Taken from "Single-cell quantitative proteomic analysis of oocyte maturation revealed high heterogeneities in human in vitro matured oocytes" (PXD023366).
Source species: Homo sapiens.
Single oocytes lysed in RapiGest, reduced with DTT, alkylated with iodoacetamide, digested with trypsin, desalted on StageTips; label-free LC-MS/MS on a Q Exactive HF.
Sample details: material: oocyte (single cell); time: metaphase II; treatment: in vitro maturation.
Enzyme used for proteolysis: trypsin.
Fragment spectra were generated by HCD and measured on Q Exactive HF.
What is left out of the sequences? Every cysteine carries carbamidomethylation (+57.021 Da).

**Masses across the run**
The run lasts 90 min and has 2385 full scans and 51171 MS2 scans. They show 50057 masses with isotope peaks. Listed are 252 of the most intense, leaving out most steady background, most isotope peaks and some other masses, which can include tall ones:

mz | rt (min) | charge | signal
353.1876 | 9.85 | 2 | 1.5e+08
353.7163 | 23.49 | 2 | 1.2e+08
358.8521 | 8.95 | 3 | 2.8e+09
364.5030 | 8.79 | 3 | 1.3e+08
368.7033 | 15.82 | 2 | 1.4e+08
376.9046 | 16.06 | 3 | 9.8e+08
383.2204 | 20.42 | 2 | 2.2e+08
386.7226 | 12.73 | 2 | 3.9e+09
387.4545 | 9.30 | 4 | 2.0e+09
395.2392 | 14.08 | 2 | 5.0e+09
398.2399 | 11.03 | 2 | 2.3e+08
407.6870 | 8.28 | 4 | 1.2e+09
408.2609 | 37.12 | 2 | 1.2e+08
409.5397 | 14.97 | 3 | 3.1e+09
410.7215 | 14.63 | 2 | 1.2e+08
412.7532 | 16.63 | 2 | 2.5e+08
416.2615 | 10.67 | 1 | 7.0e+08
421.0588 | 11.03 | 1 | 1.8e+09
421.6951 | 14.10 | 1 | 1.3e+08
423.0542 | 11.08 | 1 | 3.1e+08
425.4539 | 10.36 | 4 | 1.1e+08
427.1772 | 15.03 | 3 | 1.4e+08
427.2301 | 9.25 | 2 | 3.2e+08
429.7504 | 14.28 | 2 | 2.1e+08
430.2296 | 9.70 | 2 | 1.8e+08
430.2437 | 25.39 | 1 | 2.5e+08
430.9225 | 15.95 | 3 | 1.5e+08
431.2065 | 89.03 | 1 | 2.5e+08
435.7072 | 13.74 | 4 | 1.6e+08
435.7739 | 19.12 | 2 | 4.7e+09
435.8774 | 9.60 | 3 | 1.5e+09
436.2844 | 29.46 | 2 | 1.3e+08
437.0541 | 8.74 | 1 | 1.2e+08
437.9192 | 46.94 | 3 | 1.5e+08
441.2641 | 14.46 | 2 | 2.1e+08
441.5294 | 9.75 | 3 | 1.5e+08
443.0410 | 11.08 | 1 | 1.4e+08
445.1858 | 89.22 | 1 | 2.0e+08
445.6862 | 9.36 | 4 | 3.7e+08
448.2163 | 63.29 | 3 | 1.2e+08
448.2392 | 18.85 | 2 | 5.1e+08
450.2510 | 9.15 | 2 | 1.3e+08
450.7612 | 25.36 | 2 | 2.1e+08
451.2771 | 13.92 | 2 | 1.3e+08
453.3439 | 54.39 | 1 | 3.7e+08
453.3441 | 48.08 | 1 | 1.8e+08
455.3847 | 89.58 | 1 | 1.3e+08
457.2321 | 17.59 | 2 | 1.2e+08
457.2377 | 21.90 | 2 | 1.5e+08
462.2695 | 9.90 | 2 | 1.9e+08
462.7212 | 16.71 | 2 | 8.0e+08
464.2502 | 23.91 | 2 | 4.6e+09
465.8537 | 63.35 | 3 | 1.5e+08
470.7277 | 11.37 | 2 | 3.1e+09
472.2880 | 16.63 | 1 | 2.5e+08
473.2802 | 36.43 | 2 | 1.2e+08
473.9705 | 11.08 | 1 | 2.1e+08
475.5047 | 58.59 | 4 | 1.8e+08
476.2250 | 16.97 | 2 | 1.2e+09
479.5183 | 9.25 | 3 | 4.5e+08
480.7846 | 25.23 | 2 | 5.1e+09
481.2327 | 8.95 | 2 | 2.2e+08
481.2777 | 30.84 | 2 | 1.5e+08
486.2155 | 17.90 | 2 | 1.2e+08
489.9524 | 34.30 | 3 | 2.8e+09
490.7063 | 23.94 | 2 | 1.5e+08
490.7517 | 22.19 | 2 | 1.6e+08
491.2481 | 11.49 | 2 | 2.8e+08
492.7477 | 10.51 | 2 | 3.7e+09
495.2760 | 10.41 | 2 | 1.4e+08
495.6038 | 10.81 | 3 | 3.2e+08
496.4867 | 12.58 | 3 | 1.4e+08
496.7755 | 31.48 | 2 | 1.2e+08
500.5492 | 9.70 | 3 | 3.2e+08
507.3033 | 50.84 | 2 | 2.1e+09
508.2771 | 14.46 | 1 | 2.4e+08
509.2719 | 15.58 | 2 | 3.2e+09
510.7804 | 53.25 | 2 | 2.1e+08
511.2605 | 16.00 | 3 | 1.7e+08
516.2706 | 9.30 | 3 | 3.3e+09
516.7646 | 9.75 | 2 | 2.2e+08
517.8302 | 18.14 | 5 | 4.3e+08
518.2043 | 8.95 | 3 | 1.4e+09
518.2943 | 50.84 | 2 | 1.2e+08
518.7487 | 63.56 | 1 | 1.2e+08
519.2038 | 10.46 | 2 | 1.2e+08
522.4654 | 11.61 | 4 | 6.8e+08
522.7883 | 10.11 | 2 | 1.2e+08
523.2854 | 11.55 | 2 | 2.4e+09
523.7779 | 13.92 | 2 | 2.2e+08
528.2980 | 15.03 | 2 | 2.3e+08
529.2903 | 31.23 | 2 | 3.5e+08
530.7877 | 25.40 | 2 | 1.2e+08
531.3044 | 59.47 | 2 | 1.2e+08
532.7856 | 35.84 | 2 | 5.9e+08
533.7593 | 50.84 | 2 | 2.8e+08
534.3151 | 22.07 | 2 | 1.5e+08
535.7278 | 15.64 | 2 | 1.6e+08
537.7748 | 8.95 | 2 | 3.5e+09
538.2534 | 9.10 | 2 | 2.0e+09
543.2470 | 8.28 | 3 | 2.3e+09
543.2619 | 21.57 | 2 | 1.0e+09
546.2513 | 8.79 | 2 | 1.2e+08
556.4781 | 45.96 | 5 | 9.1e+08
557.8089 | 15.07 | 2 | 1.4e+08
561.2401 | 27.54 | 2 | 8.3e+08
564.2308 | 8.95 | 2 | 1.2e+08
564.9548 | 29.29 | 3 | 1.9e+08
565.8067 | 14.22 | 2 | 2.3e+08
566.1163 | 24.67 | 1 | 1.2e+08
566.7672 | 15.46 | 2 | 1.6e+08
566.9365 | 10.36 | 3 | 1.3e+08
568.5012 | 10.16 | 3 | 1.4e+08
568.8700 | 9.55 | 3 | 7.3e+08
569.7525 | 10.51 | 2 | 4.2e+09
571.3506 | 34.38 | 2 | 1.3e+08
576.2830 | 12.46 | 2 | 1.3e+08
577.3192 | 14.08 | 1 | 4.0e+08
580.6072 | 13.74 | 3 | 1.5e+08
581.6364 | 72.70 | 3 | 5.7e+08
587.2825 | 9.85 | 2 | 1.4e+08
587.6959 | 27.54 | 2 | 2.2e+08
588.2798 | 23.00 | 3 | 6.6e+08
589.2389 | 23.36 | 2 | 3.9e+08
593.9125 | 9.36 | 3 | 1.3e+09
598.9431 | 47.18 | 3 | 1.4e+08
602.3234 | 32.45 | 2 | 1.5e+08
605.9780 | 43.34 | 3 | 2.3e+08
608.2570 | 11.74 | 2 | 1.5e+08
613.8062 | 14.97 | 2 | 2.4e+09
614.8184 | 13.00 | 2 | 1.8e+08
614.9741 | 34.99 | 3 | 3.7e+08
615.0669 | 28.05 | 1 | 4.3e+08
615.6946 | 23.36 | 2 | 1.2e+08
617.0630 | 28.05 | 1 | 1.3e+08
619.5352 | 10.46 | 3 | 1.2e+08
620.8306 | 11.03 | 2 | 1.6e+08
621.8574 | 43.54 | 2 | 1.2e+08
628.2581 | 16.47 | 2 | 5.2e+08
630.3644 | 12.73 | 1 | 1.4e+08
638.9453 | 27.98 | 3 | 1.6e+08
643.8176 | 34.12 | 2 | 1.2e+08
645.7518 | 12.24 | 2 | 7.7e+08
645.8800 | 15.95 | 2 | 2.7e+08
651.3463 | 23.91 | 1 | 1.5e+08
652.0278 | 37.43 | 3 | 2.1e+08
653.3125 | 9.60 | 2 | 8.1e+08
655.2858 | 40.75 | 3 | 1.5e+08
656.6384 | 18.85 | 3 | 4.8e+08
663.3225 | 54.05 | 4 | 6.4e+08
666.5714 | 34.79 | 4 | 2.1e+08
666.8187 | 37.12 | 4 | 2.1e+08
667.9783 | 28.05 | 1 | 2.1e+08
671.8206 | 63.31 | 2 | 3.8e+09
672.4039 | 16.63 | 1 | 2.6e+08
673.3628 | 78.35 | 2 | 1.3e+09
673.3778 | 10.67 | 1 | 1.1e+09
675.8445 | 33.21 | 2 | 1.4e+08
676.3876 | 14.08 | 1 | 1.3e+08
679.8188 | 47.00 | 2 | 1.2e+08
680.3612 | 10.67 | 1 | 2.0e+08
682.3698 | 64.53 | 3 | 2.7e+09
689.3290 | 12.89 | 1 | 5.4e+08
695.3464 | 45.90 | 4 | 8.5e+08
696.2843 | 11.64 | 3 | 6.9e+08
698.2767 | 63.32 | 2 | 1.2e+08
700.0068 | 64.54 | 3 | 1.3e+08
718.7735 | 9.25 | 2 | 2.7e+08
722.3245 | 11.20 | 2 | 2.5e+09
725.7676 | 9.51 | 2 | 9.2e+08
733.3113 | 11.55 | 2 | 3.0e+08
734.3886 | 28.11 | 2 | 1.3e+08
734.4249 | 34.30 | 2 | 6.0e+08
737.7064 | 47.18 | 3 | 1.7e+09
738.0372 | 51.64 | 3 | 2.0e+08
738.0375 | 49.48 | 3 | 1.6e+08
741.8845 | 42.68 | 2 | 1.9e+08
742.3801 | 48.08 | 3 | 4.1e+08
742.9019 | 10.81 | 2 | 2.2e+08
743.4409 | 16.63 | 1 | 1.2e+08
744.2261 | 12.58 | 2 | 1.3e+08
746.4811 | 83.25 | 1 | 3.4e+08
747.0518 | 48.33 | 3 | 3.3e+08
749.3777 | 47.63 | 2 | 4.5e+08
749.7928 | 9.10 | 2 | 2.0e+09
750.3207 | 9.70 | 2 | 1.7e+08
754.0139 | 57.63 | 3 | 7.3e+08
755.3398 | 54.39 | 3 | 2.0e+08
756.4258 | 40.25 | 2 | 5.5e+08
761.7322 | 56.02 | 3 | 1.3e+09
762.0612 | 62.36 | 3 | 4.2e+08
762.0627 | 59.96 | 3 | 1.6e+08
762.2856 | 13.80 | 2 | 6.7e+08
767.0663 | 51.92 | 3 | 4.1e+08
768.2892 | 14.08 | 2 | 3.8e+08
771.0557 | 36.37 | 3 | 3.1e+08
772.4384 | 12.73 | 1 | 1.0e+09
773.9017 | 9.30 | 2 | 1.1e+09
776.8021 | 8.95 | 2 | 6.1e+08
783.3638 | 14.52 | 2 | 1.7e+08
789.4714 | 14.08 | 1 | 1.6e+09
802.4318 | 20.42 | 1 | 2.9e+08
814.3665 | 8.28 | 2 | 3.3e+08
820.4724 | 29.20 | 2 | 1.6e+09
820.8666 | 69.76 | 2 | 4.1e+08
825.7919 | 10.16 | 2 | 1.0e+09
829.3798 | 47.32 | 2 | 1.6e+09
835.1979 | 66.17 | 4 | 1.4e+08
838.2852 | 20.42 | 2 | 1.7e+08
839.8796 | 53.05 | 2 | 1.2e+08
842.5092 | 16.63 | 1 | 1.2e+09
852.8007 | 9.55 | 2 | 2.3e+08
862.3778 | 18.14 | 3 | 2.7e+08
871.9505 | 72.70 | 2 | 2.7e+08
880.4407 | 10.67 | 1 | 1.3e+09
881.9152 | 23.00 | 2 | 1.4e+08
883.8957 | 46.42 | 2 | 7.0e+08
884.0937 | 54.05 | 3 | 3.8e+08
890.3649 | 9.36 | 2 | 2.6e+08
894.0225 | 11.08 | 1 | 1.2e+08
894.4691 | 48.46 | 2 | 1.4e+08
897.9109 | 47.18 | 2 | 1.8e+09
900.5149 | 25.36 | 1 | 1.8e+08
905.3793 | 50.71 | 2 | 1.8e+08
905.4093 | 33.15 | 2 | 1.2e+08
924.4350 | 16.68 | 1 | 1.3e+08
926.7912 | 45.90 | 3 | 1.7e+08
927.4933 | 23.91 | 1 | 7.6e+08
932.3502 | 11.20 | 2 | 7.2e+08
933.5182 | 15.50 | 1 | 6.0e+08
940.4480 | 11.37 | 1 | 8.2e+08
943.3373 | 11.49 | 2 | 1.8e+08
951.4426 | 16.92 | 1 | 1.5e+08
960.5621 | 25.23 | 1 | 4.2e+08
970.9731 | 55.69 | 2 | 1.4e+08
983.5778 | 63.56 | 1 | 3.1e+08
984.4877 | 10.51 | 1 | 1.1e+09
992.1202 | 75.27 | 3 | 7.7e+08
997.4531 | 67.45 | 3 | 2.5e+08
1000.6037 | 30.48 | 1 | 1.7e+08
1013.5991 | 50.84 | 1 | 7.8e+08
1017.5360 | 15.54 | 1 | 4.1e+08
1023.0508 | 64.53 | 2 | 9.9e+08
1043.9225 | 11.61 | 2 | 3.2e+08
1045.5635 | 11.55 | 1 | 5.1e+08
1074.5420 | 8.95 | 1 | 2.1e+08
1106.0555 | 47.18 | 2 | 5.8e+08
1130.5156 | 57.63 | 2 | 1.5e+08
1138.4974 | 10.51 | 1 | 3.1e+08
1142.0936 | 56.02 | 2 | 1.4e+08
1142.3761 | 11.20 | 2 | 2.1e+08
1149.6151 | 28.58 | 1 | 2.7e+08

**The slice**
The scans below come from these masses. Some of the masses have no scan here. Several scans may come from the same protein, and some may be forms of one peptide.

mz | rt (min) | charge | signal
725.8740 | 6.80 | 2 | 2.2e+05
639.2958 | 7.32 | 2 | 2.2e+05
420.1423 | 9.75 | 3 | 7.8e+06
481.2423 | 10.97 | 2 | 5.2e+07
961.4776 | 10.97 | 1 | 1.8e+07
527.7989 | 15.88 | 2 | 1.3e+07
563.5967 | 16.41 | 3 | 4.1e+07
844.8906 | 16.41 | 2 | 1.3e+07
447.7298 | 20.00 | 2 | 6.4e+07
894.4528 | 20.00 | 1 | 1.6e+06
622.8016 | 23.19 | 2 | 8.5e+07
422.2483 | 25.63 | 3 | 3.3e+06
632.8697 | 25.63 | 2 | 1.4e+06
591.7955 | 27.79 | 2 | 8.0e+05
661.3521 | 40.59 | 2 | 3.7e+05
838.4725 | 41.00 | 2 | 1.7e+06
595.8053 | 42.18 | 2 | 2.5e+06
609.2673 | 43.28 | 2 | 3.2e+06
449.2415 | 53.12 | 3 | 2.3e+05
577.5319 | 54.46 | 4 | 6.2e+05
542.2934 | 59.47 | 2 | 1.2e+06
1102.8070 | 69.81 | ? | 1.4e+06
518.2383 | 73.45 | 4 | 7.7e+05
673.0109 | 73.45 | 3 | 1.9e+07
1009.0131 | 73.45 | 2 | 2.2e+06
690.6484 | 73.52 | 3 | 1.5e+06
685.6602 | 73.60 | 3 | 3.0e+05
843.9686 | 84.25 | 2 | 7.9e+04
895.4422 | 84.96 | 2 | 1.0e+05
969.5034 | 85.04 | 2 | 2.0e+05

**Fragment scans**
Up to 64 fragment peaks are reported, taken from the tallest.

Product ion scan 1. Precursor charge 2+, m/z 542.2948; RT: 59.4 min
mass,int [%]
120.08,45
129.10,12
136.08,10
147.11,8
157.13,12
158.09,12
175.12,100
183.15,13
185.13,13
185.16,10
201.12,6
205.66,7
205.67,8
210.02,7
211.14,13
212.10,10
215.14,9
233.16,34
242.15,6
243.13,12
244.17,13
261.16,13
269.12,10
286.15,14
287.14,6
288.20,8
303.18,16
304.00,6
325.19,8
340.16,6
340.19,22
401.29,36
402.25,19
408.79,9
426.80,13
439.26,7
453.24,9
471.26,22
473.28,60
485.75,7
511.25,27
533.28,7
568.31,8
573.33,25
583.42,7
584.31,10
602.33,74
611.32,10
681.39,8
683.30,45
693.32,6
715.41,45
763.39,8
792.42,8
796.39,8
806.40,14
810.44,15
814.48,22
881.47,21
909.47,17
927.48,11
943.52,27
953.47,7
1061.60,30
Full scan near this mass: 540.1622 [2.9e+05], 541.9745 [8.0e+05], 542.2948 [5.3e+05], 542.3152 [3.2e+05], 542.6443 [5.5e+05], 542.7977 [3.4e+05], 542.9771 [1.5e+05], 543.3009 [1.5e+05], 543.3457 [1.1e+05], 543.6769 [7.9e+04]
Matched peaks: 175.12 = y1 +R; 288.20 = y2 +L; 401.29 = y3 +I; 573.33 = y5 +GD; 485.75 = y8++ +FLD[+21.9819]; 261.16 = b2 +LF; 511.25 = b4 +LD[+21.9819]; 683.30 = b6 +GD; 796.39 = b7 +I; 909.47 = b8 +L; 158.09 = y1-NH3; 693.32 = y6-NH3; 806.40 = y7-NH3; 953.47 = y8-NH3; 233.16 = a2; 881.47 = a8; 533.28 = precursor-H2O++; 120.08 = imm(F)
Assignment: LFLDGDILR and a sodium ion in place of a proton (+21.982 Da), position not fixed by the fragments - 90%
From: NACHT, LRR and PYD domains-containing protein 2 (NLRP2, Q9NX02) (or a close relative)

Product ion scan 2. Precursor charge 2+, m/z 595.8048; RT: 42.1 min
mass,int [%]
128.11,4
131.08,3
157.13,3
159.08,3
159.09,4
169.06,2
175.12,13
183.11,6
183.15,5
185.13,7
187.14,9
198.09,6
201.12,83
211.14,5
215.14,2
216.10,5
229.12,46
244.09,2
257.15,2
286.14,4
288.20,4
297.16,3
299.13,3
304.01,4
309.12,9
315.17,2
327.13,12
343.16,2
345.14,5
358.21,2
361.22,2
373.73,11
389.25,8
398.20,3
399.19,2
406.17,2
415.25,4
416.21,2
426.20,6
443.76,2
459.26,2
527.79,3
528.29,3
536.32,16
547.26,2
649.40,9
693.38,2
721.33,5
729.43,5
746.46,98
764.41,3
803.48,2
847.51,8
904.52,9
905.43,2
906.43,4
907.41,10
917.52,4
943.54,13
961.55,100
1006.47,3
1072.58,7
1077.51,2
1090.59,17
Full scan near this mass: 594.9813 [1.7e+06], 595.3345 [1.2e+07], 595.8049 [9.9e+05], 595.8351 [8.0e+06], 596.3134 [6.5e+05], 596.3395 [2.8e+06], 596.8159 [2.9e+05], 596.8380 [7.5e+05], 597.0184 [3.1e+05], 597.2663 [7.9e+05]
Matched peaks: 175.12 = y1 +R; 361.22 = y3 +VS; 721.33 = y6 +NMD; 907.41 = y7 +W; 1006.47 = y8 +V; 1077.51 = y9 +A; 185.13 = b2 +IA; 157.13 = a2; 159.09 = imm(W)
Assignment: IAVWNMDVSR - 80% or another sequence or form - 20%
From: WD repeat and FYVE domain-containing protein 1 (WDFY1, Q8IWB7), if the peptide is right

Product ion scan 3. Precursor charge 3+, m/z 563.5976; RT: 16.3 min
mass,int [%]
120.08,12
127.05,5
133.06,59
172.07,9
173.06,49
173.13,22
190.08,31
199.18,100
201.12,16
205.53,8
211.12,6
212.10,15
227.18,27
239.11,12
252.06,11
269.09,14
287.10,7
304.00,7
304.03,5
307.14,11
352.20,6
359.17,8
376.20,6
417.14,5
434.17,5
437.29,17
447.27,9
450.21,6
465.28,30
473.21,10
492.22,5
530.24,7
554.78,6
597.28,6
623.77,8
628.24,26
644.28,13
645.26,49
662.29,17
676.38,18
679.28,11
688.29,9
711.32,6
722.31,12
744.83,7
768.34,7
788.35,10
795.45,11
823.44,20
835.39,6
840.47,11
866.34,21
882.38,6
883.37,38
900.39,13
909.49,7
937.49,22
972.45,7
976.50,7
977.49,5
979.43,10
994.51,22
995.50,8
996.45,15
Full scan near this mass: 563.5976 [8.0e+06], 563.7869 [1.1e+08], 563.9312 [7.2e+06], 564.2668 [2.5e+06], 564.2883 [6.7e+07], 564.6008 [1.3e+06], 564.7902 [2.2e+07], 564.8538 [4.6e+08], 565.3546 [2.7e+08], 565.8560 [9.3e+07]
Matched peaks: 307.14 = y2 +CK; 492.22 = y4 +AN; 722.31 = y6 +TE; 835.39 = y7 +L; 972.45 = y8 +H; 623.77 = y10++ +NC; 688.29 = y11++ +E; 744.83 = y12++ +L; 788.35 = y13++ +S; 201.12 = b2 +LS; 679.28 = y11-H2O++; 173.13 = a2
Assignment: LSLENCHLTEANCK - 90%
From: NACHT, LRR and PYD domains-containing protein 2 (NLRP2, Q9NX02)

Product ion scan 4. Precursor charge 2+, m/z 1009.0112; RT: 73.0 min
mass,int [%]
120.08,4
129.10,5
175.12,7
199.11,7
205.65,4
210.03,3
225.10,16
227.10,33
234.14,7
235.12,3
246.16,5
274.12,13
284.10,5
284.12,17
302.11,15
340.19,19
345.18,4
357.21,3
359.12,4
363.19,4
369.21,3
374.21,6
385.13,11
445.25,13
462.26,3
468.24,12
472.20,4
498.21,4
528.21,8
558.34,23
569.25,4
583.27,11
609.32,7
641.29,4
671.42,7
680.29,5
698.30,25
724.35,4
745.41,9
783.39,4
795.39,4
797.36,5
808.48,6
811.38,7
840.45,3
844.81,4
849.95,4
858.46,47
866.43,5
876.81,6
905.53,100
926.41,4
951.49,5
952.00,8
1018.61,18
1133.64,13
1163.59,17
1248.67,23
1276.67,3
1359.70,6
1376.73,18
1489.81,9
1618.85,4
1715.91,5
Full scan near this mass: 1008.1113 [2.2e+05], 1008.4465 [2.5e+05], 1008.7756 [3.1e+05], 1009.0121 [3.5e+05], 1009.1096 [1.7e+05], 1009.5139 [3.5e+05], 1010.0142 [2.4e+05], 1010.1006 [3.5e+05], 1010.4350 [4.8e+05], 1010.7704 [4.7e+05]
Matched peaks: 175.12 = y1 +R; 246.16 = y2 +A; 374.21 = y3 +Q; 445.25 = y4 +A; 558.34 = y5 +L; 671.42 = y6 +I; 808.48 = y7 +H; 905.53 = y8 +P; 1018.61 = y9 +I; 1133.64 = y10 +D; 1248.67 = y11 +D; 1376.73 = y12 +Q; 1489.81 = y13 +L; 745.41 = y13++; 1618.85 = y14 +E; 1715.91 = y15 +P; 858.46 = y15++; 951.49 = y16++ +W; 302.11 = b2 +DW; 528.21 = b4 +PE; 641.29 = b5 +L; 1359.70 = y12-NH3; 849.95 = y15-NH3++; 284.10 = b2-H2O; 274.12 = a2; 199.11 = internal-PE-CO; 227.10 = internal-PE; 235.12 = internal-PH; 340.19 = internal-PEL; 359.12 = internal-QDD; 468.24 = internal-PELQ; 472.20 = internal-LQDD; 583.27 = internal-PELQD; 698.30 = internal-PELQDD; 952.00 = y16++ M+1
Assignment: DWPELQDDIPHILAQAR - 99%
From: NACHT, LRR and PYD domains-containing protein 2 (NLRP2, Q9NX02)

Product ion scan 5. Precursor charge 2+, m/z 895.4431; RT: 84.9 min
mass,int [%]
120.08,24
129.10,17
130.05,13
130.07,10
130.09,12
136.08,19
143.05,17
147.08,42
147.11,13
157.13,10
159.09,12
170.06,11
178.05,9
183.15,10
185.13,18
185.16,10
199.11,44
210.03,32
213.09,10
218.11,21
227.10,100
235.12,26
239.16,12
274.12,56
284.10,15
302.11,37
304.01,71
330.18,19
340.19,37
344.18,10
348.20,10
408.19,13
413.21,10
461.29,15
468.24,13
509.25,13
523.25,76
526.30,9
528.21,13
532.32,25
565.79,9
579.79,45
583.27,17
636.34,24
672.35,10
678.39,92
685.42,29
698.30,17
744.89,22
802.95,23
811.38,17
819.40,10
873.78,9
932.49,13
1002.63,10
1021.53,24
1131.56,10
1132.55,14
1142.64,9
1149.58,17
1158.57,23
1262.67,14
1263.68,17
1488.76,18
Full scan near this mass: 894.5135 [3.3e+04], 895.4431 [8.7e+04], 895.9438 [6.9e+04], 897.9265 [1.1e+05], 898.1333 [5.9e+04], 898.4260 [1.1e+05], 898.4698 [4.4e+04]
Against scan 4, the neutral mass is about 227.14 Da lighter. Recurring here: that scan's b2 and b4. Moved by the same mass: scan 4's y3 to 147.08 (y1 here), y4 to 218.11 (y2 here), y8 to 678.39 (y6 here), y11 to 1021.53 (y9 here), y12 to 1149.58 (y10 here).
Matched peaks: 147.08 = y1 +Q; 218.11 = y2 +A; 678.39 = y6; 1021.53 = y9 +DDI; 1149.58 = y10 +Q; 1262.67 = y11 +L; 1488.76 = y13 +PE; 744.89 = y13++; 302.11 = b2 +DW; 528.21 = b4 +PE; 130.05 = y1-NH3; 1132.55 = y10-NH3; 284.10 = b2-H2O; 274.12 = a2; 340.19 = internal-PEL; 348.20 = internal-IPH; 461.29 = internal-IPHI; 468.24 = internal-PELQ; 532.32 = internal-PHILA; 583.27 = internal-PELQD; 698.30 = internal-PELQDD; 159.09 = imm(W); 1263.68 = y11 M+1
Assignment: DWPELQDDIPHILAQ - 99%
From: NACHT, LRR and PYD domains-containing protein 2 (NLRP2, Q9NX02)

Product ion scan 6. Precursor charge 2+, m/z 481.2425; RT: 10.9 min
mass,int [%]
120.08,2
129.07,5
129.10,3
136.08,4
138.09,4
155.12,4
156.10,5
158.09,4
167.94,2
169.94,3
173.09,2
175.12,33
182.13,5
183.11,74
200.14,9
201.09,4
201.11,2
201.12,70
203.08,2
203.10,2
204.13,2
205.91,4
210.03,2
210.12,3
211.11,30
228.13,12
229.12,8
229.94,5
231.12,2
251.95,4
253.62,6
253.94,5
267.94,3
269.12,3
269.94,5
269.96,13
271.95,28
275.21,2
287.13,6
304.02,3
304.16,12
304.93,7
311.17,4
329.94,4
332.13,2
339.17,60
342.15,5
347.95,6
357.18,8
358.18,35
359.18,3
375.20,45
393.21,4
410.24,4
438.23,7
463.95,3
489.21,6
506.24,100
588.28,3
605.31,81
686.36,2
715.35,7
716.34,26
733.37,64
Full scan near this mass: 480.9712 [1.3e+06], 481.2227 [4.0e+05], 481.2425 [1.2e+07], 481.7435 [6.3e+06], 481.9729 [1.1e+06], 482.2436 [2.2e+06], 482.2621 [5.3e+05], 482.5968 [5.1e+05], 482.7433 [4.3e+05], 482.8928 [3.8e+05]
Matched peaks: 175.12 = y1 +R; 304.16 = y2 +E; 375.20 = y3 +A; 506.24 = y4 +M; 253.62 = y4++; 605.31 = y5 +V; 733.37 = y6 +Q; 229.12 = b2 +EV; 357.18 = b3 +Q; 158.09 = y1-NH3; 287.13 = y2-NH3; 489.21 = y4-NH3; 588.28 = y5-NH3; 715.35 = y6-H2O; 716.34 = y6-NH3; 358.18 = y6-H2O++; 211.11 = b2-H2O; 339.17 = b3-H2O; 438.23 = b4-H2O; 201.12 = a2; 173.09 = internal-AE-CO; 200.14 = internal-VQ-CO; 201.09 = internal-AE; 203.08 = internal-MA; 228.13 = internal-VQ; 231.12 = internal-VM; 332.13 = internal-MAE; 359.18 = internal-QVM
Assignment: EVQVMAER - 99%
From: NACHT, LRR and PYD domains-containing protein 2 (NLRP2, Q9NX02)

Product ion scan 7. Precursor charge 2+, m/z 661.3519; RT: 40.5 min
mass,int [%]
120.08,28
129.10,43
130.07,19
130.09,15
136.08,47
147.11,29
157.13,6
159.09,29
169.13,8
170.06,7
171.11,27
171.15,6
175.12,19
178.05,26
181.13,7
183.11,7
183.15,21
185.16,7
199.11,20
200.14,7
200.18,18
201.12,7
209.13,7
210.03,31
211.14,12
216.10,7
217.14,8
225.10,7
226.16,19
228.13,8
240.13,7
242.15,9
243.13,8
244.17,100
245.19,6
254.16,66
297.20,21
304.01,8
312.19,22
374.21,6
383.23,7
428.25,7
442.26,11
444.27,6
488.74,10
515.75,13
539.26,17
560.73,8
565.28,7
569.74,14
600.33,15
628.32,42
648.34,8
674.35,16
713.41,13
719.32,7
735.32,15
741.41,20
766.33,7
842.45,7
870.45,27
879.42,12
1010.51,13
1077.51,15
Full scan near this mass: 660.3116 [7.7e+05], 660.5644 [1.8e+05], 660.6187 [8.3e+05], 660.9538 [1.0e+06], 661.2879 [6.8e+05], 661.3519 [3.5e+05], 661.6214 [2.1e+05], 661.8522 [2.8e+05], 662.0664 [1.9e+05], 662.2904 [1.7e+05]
Matched peaks: 245.19 = y2 +LL; 674.35 = y6; 1010.51 = y10; 199.11 = b2 +TP; 312.19 = b3 +I; 383.23 = b4 +A; 648.34 = b7 +AGH; 1077.51 = b11; 539.26 = b11++; 171.11 = a2
Assignment: TPIAAGHPSMNLL - 60% or another sequence or form - 40%
From: Isocitrate dehydrogenase [NAD] subunit alpha, mitochondrial (IDH3A, P50213), if the peptide is right

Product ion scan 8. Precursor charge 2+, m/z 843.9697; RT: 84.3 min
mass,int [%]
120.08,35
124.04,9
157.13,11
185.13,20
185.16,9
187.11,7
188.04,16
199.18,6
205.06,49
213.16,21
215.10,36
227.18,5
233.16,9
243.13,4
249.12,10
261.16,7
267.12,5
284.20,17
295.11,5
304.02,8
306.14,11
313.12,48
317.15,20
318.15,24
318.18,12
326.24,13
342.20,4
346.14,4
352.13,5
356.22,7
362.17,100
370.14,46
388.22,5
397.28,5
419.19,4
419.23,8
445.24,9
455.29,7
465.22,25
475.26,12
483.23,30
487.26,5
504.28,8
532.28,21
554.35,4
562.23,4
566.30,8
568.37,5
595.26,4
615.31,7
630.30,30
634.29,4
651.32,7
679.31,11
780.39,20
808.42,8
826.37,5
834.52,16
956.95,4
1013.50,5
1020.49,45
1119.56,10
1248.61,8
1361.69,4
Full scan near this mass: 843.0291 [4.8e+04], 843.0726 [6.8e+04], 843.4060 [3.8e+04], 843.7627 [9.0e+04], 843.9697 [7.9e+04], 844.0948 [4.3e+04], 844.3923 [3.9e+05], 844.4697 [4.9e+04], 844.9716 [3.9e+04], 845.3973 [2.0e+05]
Matched peaks: 808.42 = y6; 1020.49 = y8 +PD; 1119.56 = y9 +V; 1248.61 = y10 +E; 1361.69 = y11 +L; 213.16 = b2 +LV; 326.24 = b3 +L; 568.37 = b5 +LE; 185.16 = a2; 120.08 = imm(F)
Assignment: LVLLEVPDVFQQMR - 90%
From: Tudor domain-containing protein 6 (TDRD6, O60522)

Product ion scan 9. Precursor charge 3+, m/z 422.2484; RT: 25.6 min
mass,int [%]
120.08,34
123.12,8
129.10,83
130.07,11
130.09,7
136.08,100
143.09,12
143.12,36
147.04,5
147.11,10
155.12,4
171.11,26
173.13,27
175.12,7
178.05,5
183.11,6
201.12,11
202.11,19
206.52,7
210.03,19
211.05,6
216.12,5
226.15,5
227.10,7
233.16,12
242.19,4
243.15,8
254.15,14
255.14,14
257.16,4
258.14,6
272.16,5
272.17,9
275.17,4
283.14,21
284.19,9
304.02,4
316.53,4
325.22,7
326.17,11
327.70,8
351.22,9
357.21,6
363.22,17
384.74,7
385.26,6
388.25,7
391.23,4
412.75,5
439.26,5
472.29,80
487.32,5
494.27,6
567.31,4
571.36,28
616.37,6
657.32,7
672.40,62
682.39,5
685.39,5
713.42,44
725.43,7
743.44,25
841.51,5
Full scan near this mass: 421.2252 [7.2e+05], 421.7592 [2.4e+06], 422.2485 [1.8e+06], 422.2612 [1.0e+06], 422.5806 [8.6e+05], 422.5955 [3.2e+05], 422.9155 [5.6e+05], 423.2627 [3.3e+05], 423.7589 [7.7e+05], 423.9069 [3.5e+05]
Matched peaks: 147.11 = y1 +K; 275.17 = y2 +Q; 388.25 = y3 +L; 487.32 = y4 +V; 616.37 = y5 +E; 713.42 = y6 +P; 357.21 = y6++; 841.51 = y7 +K; 129.10 = y1-H2O; 130.09 = y1-NH3; 257.16 = y2-H2O; 258.14 = y2-NH3; 412.75 = y7-NH3++; 283.14 = a2; 326.17 = internal-PEV; 439.26 = internal-PEVL; 567.31 = internal-PEVLQ; 120.08 = imm(F); 136.08 = imm(Y)
Assignment: YFLKPEVLQK - 99%
From: Neutral cholesterol ester hydrolase 1 (NCEH1, Q6PIU2)

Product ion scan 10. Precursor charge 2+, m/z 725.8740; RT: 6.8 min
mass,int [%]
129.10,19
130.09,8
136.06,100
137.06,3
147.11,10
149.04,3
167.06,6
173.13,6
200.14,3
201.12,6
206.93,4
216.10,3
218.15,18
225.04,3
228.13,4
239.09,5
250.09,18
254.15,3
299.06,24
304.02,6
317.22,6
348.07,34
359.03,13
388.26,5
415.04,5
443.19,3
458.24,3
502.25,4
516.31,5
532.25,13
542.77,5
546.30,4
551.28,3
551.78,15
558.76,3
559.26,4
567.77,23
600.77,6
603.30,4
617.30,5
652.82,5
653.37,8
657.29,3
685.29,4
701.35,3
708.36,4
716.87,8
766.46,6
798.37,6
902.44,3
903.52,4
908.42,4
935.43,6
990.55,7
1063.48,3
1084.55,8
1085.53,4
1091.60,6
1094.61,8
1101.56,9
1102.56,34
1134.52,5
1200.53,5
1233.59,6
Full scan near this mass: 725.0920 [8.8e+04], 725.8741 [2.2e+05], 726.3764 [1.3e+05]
Matched peaks: 147.11 = y1 +K; 218.15 = y2 +A; 317.22 = y3 +V; 388.26 = y4 +A; 516.31 = y5 +Q; 653.37 = y6 +H; 766.46 = y7 +L; 903.52 = y8 +H; 990.55 = y9 +S; 1091.60 = y10 +T; 546.30 = y10++; 685.29 = b7; 798.37 = b8 +L; 935.43 = b9 +H; 1063.48 = b10 +Q; 532.25 = b10++; 1134.52 = b11 +A; 567.77 = b11++; 1233.59 = b12 +V; 617.30 = b12++; 652.82 = b13++ +A; 129.10 = y1-H2O; 130.09 = y1-NH3; 200.14 = y2-H2O; 201.12 = y2-NH3; 443.19 = b5-H2O; 558.76 = b11-H2O++; 559.26 = b11-NH3++; 657.29 = a7; 716.87 = precursor-H2O++
Assignment: GSNTTSHLHQAVAK - 99%
From: Cytochrome b-c1 complex subunit 2, mitochondrial (UQCRC2, P22695)

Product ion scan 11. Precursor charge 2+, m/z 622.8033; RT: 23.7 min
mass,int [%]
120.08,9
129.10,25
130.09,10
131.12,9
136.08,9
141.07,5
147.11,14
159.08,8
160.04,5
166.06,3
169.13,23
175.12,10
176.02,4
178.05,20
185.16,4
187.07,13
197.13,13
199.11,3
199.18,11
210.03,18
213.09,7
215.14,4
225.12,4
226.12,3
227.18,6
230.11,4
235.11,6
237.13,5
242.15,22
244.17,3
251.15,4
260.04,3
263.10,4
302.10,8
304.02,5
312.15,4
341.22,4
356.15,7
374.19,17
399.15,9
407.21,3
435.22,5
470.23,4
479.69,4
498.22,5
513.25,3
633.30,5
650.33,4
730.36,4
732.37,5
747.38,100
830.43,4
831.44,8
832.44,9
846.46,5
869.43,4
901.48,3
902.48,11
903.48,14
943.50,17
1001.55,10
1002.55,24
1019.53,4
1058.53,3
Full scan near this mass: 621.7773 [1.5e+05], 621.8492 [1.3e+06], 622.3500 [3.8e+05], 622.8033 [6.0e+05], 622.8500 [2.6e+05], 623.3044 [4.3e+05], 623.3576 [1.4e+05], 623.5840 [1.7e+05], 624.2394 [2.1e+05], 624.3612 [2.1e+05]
Matched peaks: 175.12 = y1 +R; 650.33 = y5; 747.38 = y6 +P; 374.19 = y6++; 846.46 = y7 +V; 943.50 = y8 +P; 1058.53 = y9 +D; 187.07 = b2 +GE; 302.10 = b3 +D; 399.15 = b4 +P; 498.22 = b5 +V; 633.30 = y5-NH3; 730.36 = y6-NH3; 159.08 = a2; 470.23 = a5; 312.15 = internal-DPV
Assignment: GEDPVPTCLTR - 99%
From: NACHT, LRR and PYD domains-containing protein 2 (NLRP2, Q9NX02) (or a close relative)

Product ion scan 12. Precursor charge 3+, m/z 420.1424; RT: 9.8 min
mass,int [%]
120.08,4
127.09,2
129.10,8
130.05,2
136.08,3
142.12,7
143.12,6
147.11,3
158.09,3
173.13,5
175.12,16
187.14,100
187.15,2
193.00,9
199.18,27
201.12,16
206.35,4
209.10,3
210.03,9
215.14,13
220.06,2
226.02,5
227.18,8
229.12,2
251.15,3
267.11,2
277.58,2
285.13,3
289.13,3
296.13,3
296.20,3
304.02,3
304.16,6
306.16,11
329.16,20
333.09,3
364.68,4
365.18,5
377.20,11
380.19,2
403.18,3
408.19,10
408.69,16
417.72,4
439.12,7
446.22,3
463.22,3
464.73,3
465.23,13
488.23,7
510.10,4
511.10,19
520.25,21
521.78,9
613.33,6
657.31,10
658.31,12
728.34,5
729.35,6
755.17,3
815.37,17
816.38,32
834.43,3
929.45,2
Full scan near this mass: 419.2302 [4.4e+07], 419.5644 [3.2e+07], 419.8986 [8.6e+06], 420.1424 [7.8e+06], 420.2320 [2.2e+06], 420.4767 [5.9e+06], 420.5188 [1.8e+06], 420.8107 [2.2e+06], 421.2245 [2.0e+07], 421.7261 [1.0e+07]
Matched peaks: 175.12 = y1 +R; 306.16 = y2 +M; 377.20 = y3 +A; 285.13 = b2 +HF; 510.10 = b4 +GD[+52.9115]; 158.09 = y1-NH3; 289.13 = y2-NH3; 488.23 = y4-NH3; 120.08 = imm(F)
Assignment: HFGDEDQAMR with an iron(III) ion in place of three protons (+52.911 Da); the site is not settled - 40% or another sequence or form - 60%
From: NACHT, LRR and PYD domains-containing protein 2 (NLRP2, Q9NX02) (or a close relative), if the peptide is right

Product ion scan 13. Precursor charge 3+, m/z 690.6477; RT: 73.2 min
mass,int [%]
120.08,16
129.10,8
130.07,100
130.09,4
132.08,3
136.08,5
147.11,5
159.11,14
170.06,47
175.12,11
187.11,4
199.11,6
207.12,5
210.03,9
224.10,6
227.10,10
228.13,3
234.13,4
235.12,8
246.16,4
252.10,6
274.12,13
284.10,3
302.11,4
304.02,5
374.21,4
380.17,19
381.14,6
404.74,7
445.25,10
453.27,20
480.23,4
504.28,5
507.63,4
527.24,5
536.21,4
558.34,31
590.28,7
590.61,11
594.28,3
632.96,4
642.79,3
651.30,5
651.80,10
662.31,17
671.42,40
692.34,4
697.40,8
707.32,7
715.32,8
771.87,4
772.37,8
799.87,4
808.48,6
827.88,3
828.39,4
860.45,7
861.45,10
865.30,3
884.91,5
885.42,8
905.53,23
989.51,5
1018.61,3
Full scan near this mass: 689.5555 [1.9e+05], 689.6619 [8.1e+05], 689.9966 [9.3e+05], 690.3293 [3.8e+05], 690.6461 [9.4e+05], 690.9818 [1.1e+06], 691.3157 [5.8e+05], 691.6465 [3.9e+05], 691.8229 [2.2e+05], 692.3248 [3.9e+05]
Compared with scan 4, the neutral mass is about 52.91 Da heavier. Recurring here: scan 4's y2, y3, y4, y5, y6, y7, y8 and y9. Shifted by that mass, divided by the ion's charge: scan 4's y13++ to 771.87, y15++ to 884.91.
Matched peaks: 175.12 = y1 +R; 246.16 = y2 +A; 374.21 = y3 +Q; 445.25 = y4 +A; 558.34 = y5 +L; 671.42 = y6 +I; 808.48 = y7 +H; 404.74 = y7++; 905.53 = y8 +P; 453.27 = y8++; 1018.61 = y9 +I; 651.30 = y11++ +DD[+52.9115]; 715.32 = y12++ +Q; 771.87 = y13++ +L; 884.91 = y15++ +PE; 590.28 = y15+++; 302.11 = b2 +DW; 284.10 = b2-H2O; 274.12 = a2; 590.61 = y15+++ M+1; 772.37 = y13++ M+1; 885.42 = y15++ M+1
Assignment: DWPELQDDIPHILAQAR plus an iron(III) ion in place of three protons (+52.911 Da), site not determined - 90%
From: NACHT, LRR and PYD domains-containing protein 2 (NLRP2, Q9NX02)

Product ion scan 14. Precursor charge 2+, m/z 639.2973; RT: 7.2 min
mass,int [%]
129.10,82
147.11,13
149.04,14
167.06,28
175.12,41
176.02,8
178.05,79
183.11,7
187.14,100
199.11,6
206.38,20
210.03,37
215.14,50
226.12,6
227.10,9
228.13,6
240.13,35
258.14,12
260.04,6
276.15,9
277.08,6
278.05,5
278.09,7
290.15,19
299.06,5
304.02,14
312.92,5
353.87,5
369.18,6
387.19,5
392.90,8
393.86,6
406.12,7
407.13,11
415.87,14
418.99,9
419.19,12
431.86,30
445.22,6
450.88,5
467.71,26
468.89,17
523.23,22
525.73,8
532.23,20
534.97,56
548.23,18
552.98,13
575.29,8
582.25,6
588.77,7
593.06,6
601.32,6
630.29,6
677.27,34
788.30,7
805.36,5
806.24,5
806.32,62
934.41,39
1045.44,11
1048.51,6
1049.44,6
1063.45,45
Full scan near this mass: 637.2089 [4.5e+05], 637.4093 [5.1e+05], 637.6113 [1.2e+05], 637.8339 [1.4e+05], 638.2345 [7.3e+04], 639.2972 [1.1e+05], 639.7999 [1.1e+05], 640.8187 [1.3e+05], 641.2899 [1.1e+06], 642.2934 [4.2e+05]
Matched peaks: 175.12 = y1 +R; 290.15 = y2 +D; 419.19 = y3 +E; 548.23 = y4 +E; 677.27 = y5 +E; 806.32 = y6 +E; 934.41 = y7 +K; 467.71 = y7++; 1063.45 = y8 +E; 532.23 = y8++; 588.77 = y9++ +L; 215.14 = b2 +TL; 601.32 = b5 +EKE; 788.30 = y6-H2O; 1045.44 = y8-H2O; 523.23 = y8-H2O++; 187.14 = a2; 630.29 = precursor-H2O++; 240.13 = internal-EK-H2O; 258.14 = internal-EK; 369.18 = internal-EKE-H2O; 387.19 = internal-EKE
Assignment: TLEKEEEEDR - 99%
From: NACHT, LRR and PYD domains-containing protein 2 (NLRP2, Q9NX02)

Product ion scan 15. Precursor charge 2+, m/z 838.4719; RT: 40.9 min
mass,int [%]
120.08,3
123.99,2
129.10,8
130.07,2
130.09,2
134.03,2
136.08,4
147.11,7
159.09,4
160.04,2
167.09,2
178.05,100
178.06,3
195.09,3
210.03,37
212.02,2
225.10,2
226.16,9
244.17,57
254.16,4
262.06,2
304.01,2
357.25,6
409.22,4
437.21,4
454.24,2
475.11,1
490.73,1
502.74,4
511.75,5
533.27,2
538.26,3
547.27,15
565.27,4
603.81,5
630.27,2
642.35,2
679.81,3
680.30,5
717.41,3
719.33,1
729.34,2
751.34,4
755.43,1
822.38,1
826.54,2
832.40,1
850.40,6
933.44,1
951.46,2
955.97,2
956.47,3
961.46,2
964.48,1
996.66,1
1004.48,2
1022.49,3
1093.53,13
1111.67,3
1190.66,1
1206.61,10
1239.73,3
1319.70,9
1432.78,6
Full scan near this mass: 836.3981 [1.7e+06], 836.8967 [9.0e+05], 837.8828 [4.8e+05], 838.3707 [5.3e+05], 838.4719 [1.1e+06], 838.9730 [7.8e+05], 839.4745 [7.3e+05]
Matched peaks: 147.11 = y1 +K; 244.17 = y2 +P; 357.25 = y3 +I; 826.54 = y8; 1111.67 = y11 +DAV; 1239.73 = y12 +Q; 717.41 = y14++ +GH; 437.21 = b4; 565.27 = b5 +Q; 680.30 = b6 +D; 751.34 = b7 +A; 850.40 = b8 +V; 951.46 = b9 +T; 1022.49 = b10 +A; 511.75 = b10++; 1093.53 = b11 +A; 547.27 = b11++; 1206.61 = b12 +L; 603.81 = b12++; 1319.70 = b13 +L; 1432.78 = b14 +I; 129.10 = y1-H2O; 130.09 = y1-NH3; 226.16 = y2-H2O; 933.44 = b9-H2O; 1004.48 = b10-H2O; 502.74 = b10-H2O++; 538.26 = b11-H2O++; 409.22 = a4; 167.09 = internal-GH-CO; 195.09 = internal-GH
Assignment: IEGHQDAVTAALLIPK - 99%
From: WD repeat and FYVE domain-containing protein 1 (WDFY1, Q8IWB7)

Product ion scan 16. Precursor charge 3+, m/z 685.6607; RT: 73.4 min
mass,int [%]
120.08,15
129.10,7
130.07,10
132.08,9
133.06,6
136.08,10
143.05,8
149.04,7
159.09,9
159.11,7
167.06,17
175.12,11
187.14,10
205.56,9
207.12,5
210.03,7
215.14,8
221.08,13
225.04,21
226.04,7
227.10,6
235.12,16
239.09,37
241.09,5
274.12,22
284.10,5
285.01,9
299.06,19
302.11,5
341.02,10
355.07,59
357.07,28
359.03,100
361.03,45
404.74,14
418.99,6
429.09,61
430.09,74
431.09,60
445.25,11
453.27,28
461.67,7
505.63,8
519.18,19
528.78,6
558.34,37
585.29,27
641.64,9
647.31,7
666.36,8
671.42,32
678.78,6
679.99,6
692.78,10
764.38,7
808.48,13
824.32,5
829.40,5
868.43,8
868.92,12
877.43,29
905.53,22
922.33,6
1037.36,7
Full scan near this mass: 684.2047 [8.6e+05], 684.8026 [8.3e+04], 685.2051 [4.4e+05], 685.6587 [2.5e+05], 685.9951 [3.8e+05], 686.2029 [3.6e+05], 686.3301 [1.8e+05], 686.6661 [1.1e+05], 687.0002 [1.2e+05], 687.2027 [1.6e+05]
Compared with scan 4, this peptide measures about 37.95 Da heavier. Shared peaks include that scan's b2, y1, y4, y5, y6, y7 and y8. Moved by the same mass, divided by the ion's charge: that scan's y13++ to 764.38, y15++ to 877.43.
Matched peaks: 175.12 = y1 +R; 445.25 = y4 +AQA; 558.34 = y5 +L; 671.42 = y6 +I; 808.48 = y7 +H; 404.74 = y7++; 905.53 = y8 +P; 453.27 = y8++; 764.38 = y13++; 877.43 = y15++ +PE; 585.29 = y15+++; 647.31 = y16+++ +W; 302.11 = b2 +DW; 922.33 = b7; 1037.36 = b8 +D; 692.78 = b11++ +IPH; 868.43 = y15-H2O++; 868.92 = y15-NH3++; 284.10 = b2-H2O; 274.12 = a2; 679.99 = precursor-NH3+++; 159.09 = imm(W)
Assignment: DWPELQDDIPHILAQAR and a calcium ion in place of two protons (+37.947 Da), position not fixed by the fragments - 90%
From: NACHT, LRR and PYD domains-containing protein 2 (NLRP2, Q9NX02)

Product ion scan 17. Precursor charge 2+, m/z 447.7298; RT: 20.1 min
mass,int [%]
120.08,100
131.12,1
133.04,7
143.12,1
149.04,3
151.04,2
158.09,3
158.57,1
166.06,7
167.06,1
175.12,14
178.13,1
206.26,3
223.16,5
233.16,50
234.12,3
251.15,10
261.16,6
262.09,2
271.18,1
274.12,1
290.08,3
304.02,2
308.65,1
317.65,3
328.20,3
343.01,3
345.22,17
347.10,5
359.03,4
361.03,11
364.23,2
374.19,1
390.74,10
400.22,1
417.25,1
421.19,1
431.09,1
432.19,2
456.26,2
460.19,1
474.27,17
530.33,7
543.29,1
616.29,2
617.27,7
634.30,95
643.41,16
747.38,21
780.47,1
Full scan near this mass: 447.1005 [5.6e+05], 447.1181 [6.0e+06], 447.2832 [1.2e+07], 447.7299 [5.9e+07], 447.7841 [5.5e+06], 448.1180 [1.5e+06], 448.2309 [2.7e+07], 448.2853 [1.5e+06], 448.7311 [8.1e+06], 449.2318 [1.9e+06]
Matched peaks: 175.12 = y1 +R; 345.22 = y3 +GL; 474.27 = y4 +E; 634.30 = y5 +C; 317.65 = y5++; 747.38 = y6 +L; 374.19 = y6++; 261.16 = b2 +FL; 421.19 = b3 +C; 158.09 = y1-NH3; 271.18 = y2-NH3; 328.20 = y3-NH3; 456.26 = y4-H2O; 616.29 = y5-H2O; 617.27 = y5-NH3; 308.65 = y5-H2O++; 233.16 = a2; 262.09 = internal-CE-CO; 274.12 = internal-LC; 290.08 = internal-CE; 347.10 = internal-CEG; 460.19 = internal-LCEG; 120.08 = imm(F); 133.04 = imm(C(cam))
Assignment: FLCEGLR - 99%
From: NACHT, LRR and PYD domains-containing protein 2 (NLRP2, Q9NX02)

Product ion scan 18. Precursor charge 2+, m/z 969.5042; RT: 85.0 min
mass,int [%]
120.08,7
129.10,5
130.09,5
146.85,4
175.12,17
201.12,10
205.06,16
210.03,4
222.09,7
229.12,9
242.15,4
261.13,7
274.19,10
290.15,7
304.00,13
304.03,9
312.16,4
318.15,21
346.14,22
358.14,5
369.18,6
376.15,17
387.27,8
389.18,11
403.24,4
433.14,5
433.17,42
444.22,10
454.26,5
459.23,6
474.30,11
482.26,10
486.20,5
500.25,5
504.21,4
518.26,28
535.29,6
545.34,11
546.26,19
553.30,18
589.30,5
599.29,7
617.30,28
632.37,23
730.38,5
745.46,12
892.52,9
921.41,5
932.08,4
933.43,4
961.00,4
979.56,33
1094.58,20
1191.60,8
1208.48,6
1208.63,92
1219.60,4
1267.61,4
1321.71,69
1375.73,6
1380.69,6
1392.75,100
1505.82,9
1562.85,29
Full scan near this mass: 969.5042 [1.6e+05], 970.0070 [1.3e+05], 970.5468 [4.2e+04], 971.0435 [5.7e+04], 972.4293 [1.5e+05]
Matched peaks: 175.12 = y1 +R; 274.19 = y2 +V; 387.27 = y3 +L; 474.30 = y4 +S; 545.34 = y5 +A; 632.37 = y6 +S; 745.46 = y7 +L; 892.52 = y8 +F; 979.56 = y9 +S; 1094.58 = y10 +D; 1208.63 = y11 +N; 1321.71 = y12 +I; 1392.75 = y13 +A; 1505.82 = y14 +L; 1562.85 = y15 +G; 229.12 = b2 +DL; 376.15 = b3 +M[+15.9949]; 433.17 = b4 +G; 546.26 = b5 +L; 617.30 = b6 +A; 730.38 = b7 +I; 1191.60 = y11-NH3; 1375.73 = y13-NH3; 312.16 = b3-CH4SO; 358.14 = b3-H2O; 369.18 = b4-CH4SO; 482.26 = b5-CH4SO; 553.30 = b6-CH4SO; 599.29 = b6-H2O; 201.12 = a2; 518.26 = a5; 589.30 = a6; 205.06 = internal-M[+15.9949]G; 242.15 = internal-GLA; 261.13 = internal-LM[+15.9949]; 318.15 = internal-LM[+15.9949]G; 389.18 = internal-M[+15.9949]GLA; 120.08 = imm(F)
Assignment: DLM[+15.9949]GLAINDSFLSASLVR - 99%
From: NACHT, LRR and PYD domains-containing protein 2 (NLRP2, Q9NX02)

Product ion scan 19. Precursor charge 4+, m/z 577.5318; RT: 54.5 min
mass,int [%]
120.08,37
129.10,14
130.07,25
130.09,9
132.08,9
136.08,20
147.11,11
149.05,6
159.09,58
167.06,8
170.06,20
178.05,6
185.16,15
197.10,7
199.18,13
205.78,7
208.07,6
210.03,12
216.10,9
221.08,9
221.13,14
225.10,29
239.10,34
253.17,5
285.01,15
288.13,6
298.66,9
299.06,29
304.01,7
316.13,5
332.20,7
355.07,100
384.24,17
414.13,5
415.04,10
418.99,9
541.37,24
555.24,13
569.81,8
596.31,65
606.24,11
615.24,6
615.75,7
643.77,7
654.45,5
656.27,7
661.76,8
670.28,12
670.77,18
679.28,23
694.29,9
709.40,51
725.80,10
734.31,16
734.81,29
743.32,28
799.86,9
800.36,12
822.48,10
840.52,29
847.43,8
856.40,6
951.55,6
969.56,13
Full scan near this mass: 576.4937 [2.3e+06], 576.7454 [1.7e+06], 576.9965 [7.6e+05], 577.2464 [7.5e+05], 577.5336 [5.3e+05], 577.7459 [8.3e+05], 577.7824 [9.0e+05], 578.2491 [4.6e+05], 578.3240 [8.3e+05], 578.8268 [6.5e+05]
Matched peaks: 147.11 = y1 +K; 643.77 = y11++; 743.32 = y13++ +QA; 799.86 = y14++ +I; 856.40 = y15++ +L; 384.24 = b3 +LRN; 596.31 = b5 +PD; 298.66 = b5++; 709.40 = b6 +L; 822.48 = b7 +I; 129.10 = y1-H2O; 130.09 = y1-NH3; 734.31 = y13-H2O++; 734.81 = y13-NH3++; 253.17 = b2-NH3; 120.08 = imm(F); 136.08 = imm(Y); 800.36 = y14++ M+1
Assignment: LRNPDLIQAGYYSFGLANEK and a calcium ion in place of two protons (+37.947 Da), position not fixed by the fragments - 40% or another sequence or form - 60%
From: NACHT, LRR and PYD domains-containing protein 2 (NLRP2, Q9NX02), if the peptide is right

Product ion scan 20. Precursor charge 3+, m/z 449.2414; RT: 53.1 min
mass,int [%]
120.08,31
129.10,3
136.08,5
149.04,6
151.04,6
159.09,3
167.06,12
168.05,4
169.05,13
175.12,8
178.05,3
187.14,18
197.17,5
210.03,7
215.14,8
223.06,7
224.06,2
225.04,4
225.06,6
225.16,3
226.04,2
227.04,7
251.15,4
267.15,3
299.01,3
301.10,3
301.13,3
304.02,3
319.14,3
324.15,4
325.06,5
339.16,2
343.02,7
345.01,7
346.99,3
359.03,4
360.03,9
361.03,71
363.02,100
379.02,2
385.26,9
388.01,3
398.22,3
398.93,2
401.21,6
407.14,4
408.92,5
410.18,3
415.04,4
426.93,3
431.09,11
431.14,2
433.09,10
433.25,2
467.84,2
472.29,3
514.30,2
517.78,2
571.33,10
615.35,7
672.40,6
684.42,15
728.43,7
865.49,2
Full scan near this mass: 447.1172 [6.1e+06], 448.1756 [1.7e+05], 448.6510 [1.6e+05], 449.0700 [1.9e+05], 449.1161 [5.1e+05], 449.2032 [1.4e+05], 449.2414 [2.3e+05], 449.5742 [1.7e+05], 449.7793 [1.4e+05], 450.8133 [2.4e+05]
Matched peaks: 175.12 = y1 +R; 401.21 = y3 +PE; 514.30 = y4 +L; 615.35 = y5 +T; 728.43 = y6 +L; 865.49 = y7 +H; 433.25 = y7++; 517.78 = y8-NH3++; 267.15 = a2; 120.08 = imm(F); 159.09 = imm(W)
Assignment: FFWHLTLPER - 90%
From: Caspase-6 (CASP6, P55212)

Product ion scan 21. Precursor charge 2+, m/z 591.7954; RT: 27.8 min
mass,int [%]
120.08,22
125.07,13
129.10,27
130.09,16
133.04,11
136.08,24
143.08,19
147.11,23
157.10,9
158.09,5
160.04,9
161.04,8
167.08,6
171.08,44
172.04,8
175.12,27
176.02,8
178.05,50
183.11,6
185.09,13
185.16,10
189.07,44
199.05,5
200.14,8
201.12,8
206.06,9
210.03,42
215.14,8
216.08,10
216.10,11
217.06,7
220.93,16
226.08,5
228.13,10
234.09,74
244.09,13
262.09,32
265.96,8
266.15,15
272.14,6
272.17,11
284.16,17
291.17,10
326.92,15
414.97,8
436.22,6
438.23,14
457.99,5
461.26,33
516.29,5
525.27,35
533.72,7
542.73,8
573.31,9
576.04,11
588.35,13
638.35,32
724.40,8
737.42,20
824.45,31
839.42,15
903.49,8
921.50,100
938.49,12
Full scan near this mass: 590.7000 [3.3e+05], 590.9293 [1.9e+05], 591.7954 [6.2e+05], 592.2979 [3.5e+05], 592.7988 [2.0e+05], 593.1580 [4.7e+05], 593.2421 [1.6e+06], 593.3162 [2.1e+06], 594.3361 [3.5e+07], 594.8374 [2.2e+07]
Matched peaks: 147.11 = y1 +K; 291.17 = y3 +GS; 438.23 = y4 +F; 525.27 = y5 +S; 638.35 = y6 +I; 737.42 = y7 +V; 824.45 = y8 +S; 921.50 = y9 +P; 461.26 = y9++; 262.09 = b2 +CT; 129.10 = y1-H2O; 130.09 = y1-NH3; 903.49 = y9-H2O; 133.04 = a1; 234.09 = a2; 157.10 = internal-PS-CO; 167.08 = internal-PS-H2O; 183.11 = internal-IS-H2O; 185.09 = internal-PS; 201.12 = internal-IS; 266.15 = internal-PSV-H2O; 284.16 = internal-PSV; 120.08 = imm(F)
Assignment: CTPSVISFGSK - 99%
From: Heat shock protein 105 kDa (HSPH1, Q92598)

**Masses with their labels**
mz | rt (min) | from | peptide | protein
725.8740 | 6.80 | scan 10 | GSNTTSHLHQAVAK | UQCRC2
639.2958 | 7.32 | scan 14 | TLEKEEEEDR | NLRP2
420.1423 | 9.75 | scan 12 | HFGDEDQAMR with an iron(III) ion in place of three protons (+52.911 Da) (unlocalised) (only a guess) | NLRP2 (or a close relative), if the peptide is right
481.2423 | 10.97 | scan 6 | EVQVMAER | NLRP2
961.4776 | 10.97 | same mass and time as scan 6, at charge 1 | EVQVMAER | NLRP2
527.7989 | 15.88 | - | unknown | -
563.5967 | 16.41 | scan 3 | LSLENCHLTEANCK | NLRP2
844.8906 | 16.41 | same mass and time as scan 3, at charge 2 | LSLENCHLTEANCK | NLRP2
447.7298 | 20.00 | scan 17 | FLCEGLR | NLRP2
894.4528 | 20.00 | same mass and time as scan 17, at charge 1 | FLCEGLR | NLRP2
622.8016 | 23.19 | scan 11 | GEDPVPTCLTR | NLRP2 (or a close relative)
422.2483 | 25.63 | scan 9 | YFLKPEVLQK | NCEH1
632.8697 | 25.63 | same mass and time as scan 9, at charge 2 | YFLKPEVLQK | NCEH1
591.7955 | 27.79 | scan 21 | CTPSVISFGSK | HSPH1
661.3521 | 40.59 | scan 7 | TPIAAGHPSMNLL (uncertain) | IDH3A, if the peptide is right
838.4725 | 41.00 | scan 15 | IEGHQDAVTAALLIPK | WDFY1
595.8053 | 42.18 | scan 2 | IAVWNMDVSR (uncertain) | WDFY1, if the peptide is right
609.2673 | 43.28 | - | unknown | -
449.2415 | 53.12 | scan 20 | FFWHLTLPER | CASP6
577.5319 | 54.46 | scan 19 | LRNPDLIQAGYYSFGLANEK + a calcium ion in place of two protons (+37.947 Da) (site open) (only a guess) | NLRP2, if the peptide is right
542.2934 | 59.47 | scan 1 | LFLDGDILR + a sodium ion in place of a proton (+21.982 Da) (site open) | NLRP2 (or a close relative)
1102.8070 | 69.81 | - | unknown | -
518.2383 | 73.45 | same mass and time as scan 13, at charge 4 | DWPELQDDIPHILAQAR + an iron(III) ion in place of three protons (+52.911 Da) (site open) | NLRP2
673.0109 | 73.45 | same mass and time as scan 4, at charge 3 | DWPELQDDIPHILAQAR | NLRP2
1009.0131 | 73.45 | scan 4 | DWPELQDDIPHILAQAR | NLRP2
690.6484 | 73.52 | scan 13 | DWPELQDDIPHILAQAR + an iron(III) ion in place of three protons (+52.911 Da) (site open) | NLRP2
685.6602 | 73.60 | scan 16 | DWPELQDDIPHILAQAR with a calcium ion in place of two protons (+37.947 Da); the site is not settled | NLRP2
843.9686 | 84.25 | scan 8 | LVLLEVPDVFQQMR | TDRD6
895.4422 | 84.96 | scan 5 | DWPELQDDIPHILAQ | NLRP2
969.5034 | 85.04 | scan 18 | DLM[+15.9949]GLAINDSFLSASLVR | NLRP2

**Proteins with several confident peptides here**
- Scans 1, 3, 4, 5, 6, 11, 13, 14, 16, 17 and 18: 9 peptides of NACHT, LRR and PYD domains-containing protein 2 (NLRP2, Q9NX02). These scans cover residues 181-188, 265-281, 415-425, 482-490, 516-525, 700-717, 845-858 and 887-893 of its 1062 residues. 2 of the peptides could also come from a close relative. Scans 12 and 19 may belong here too.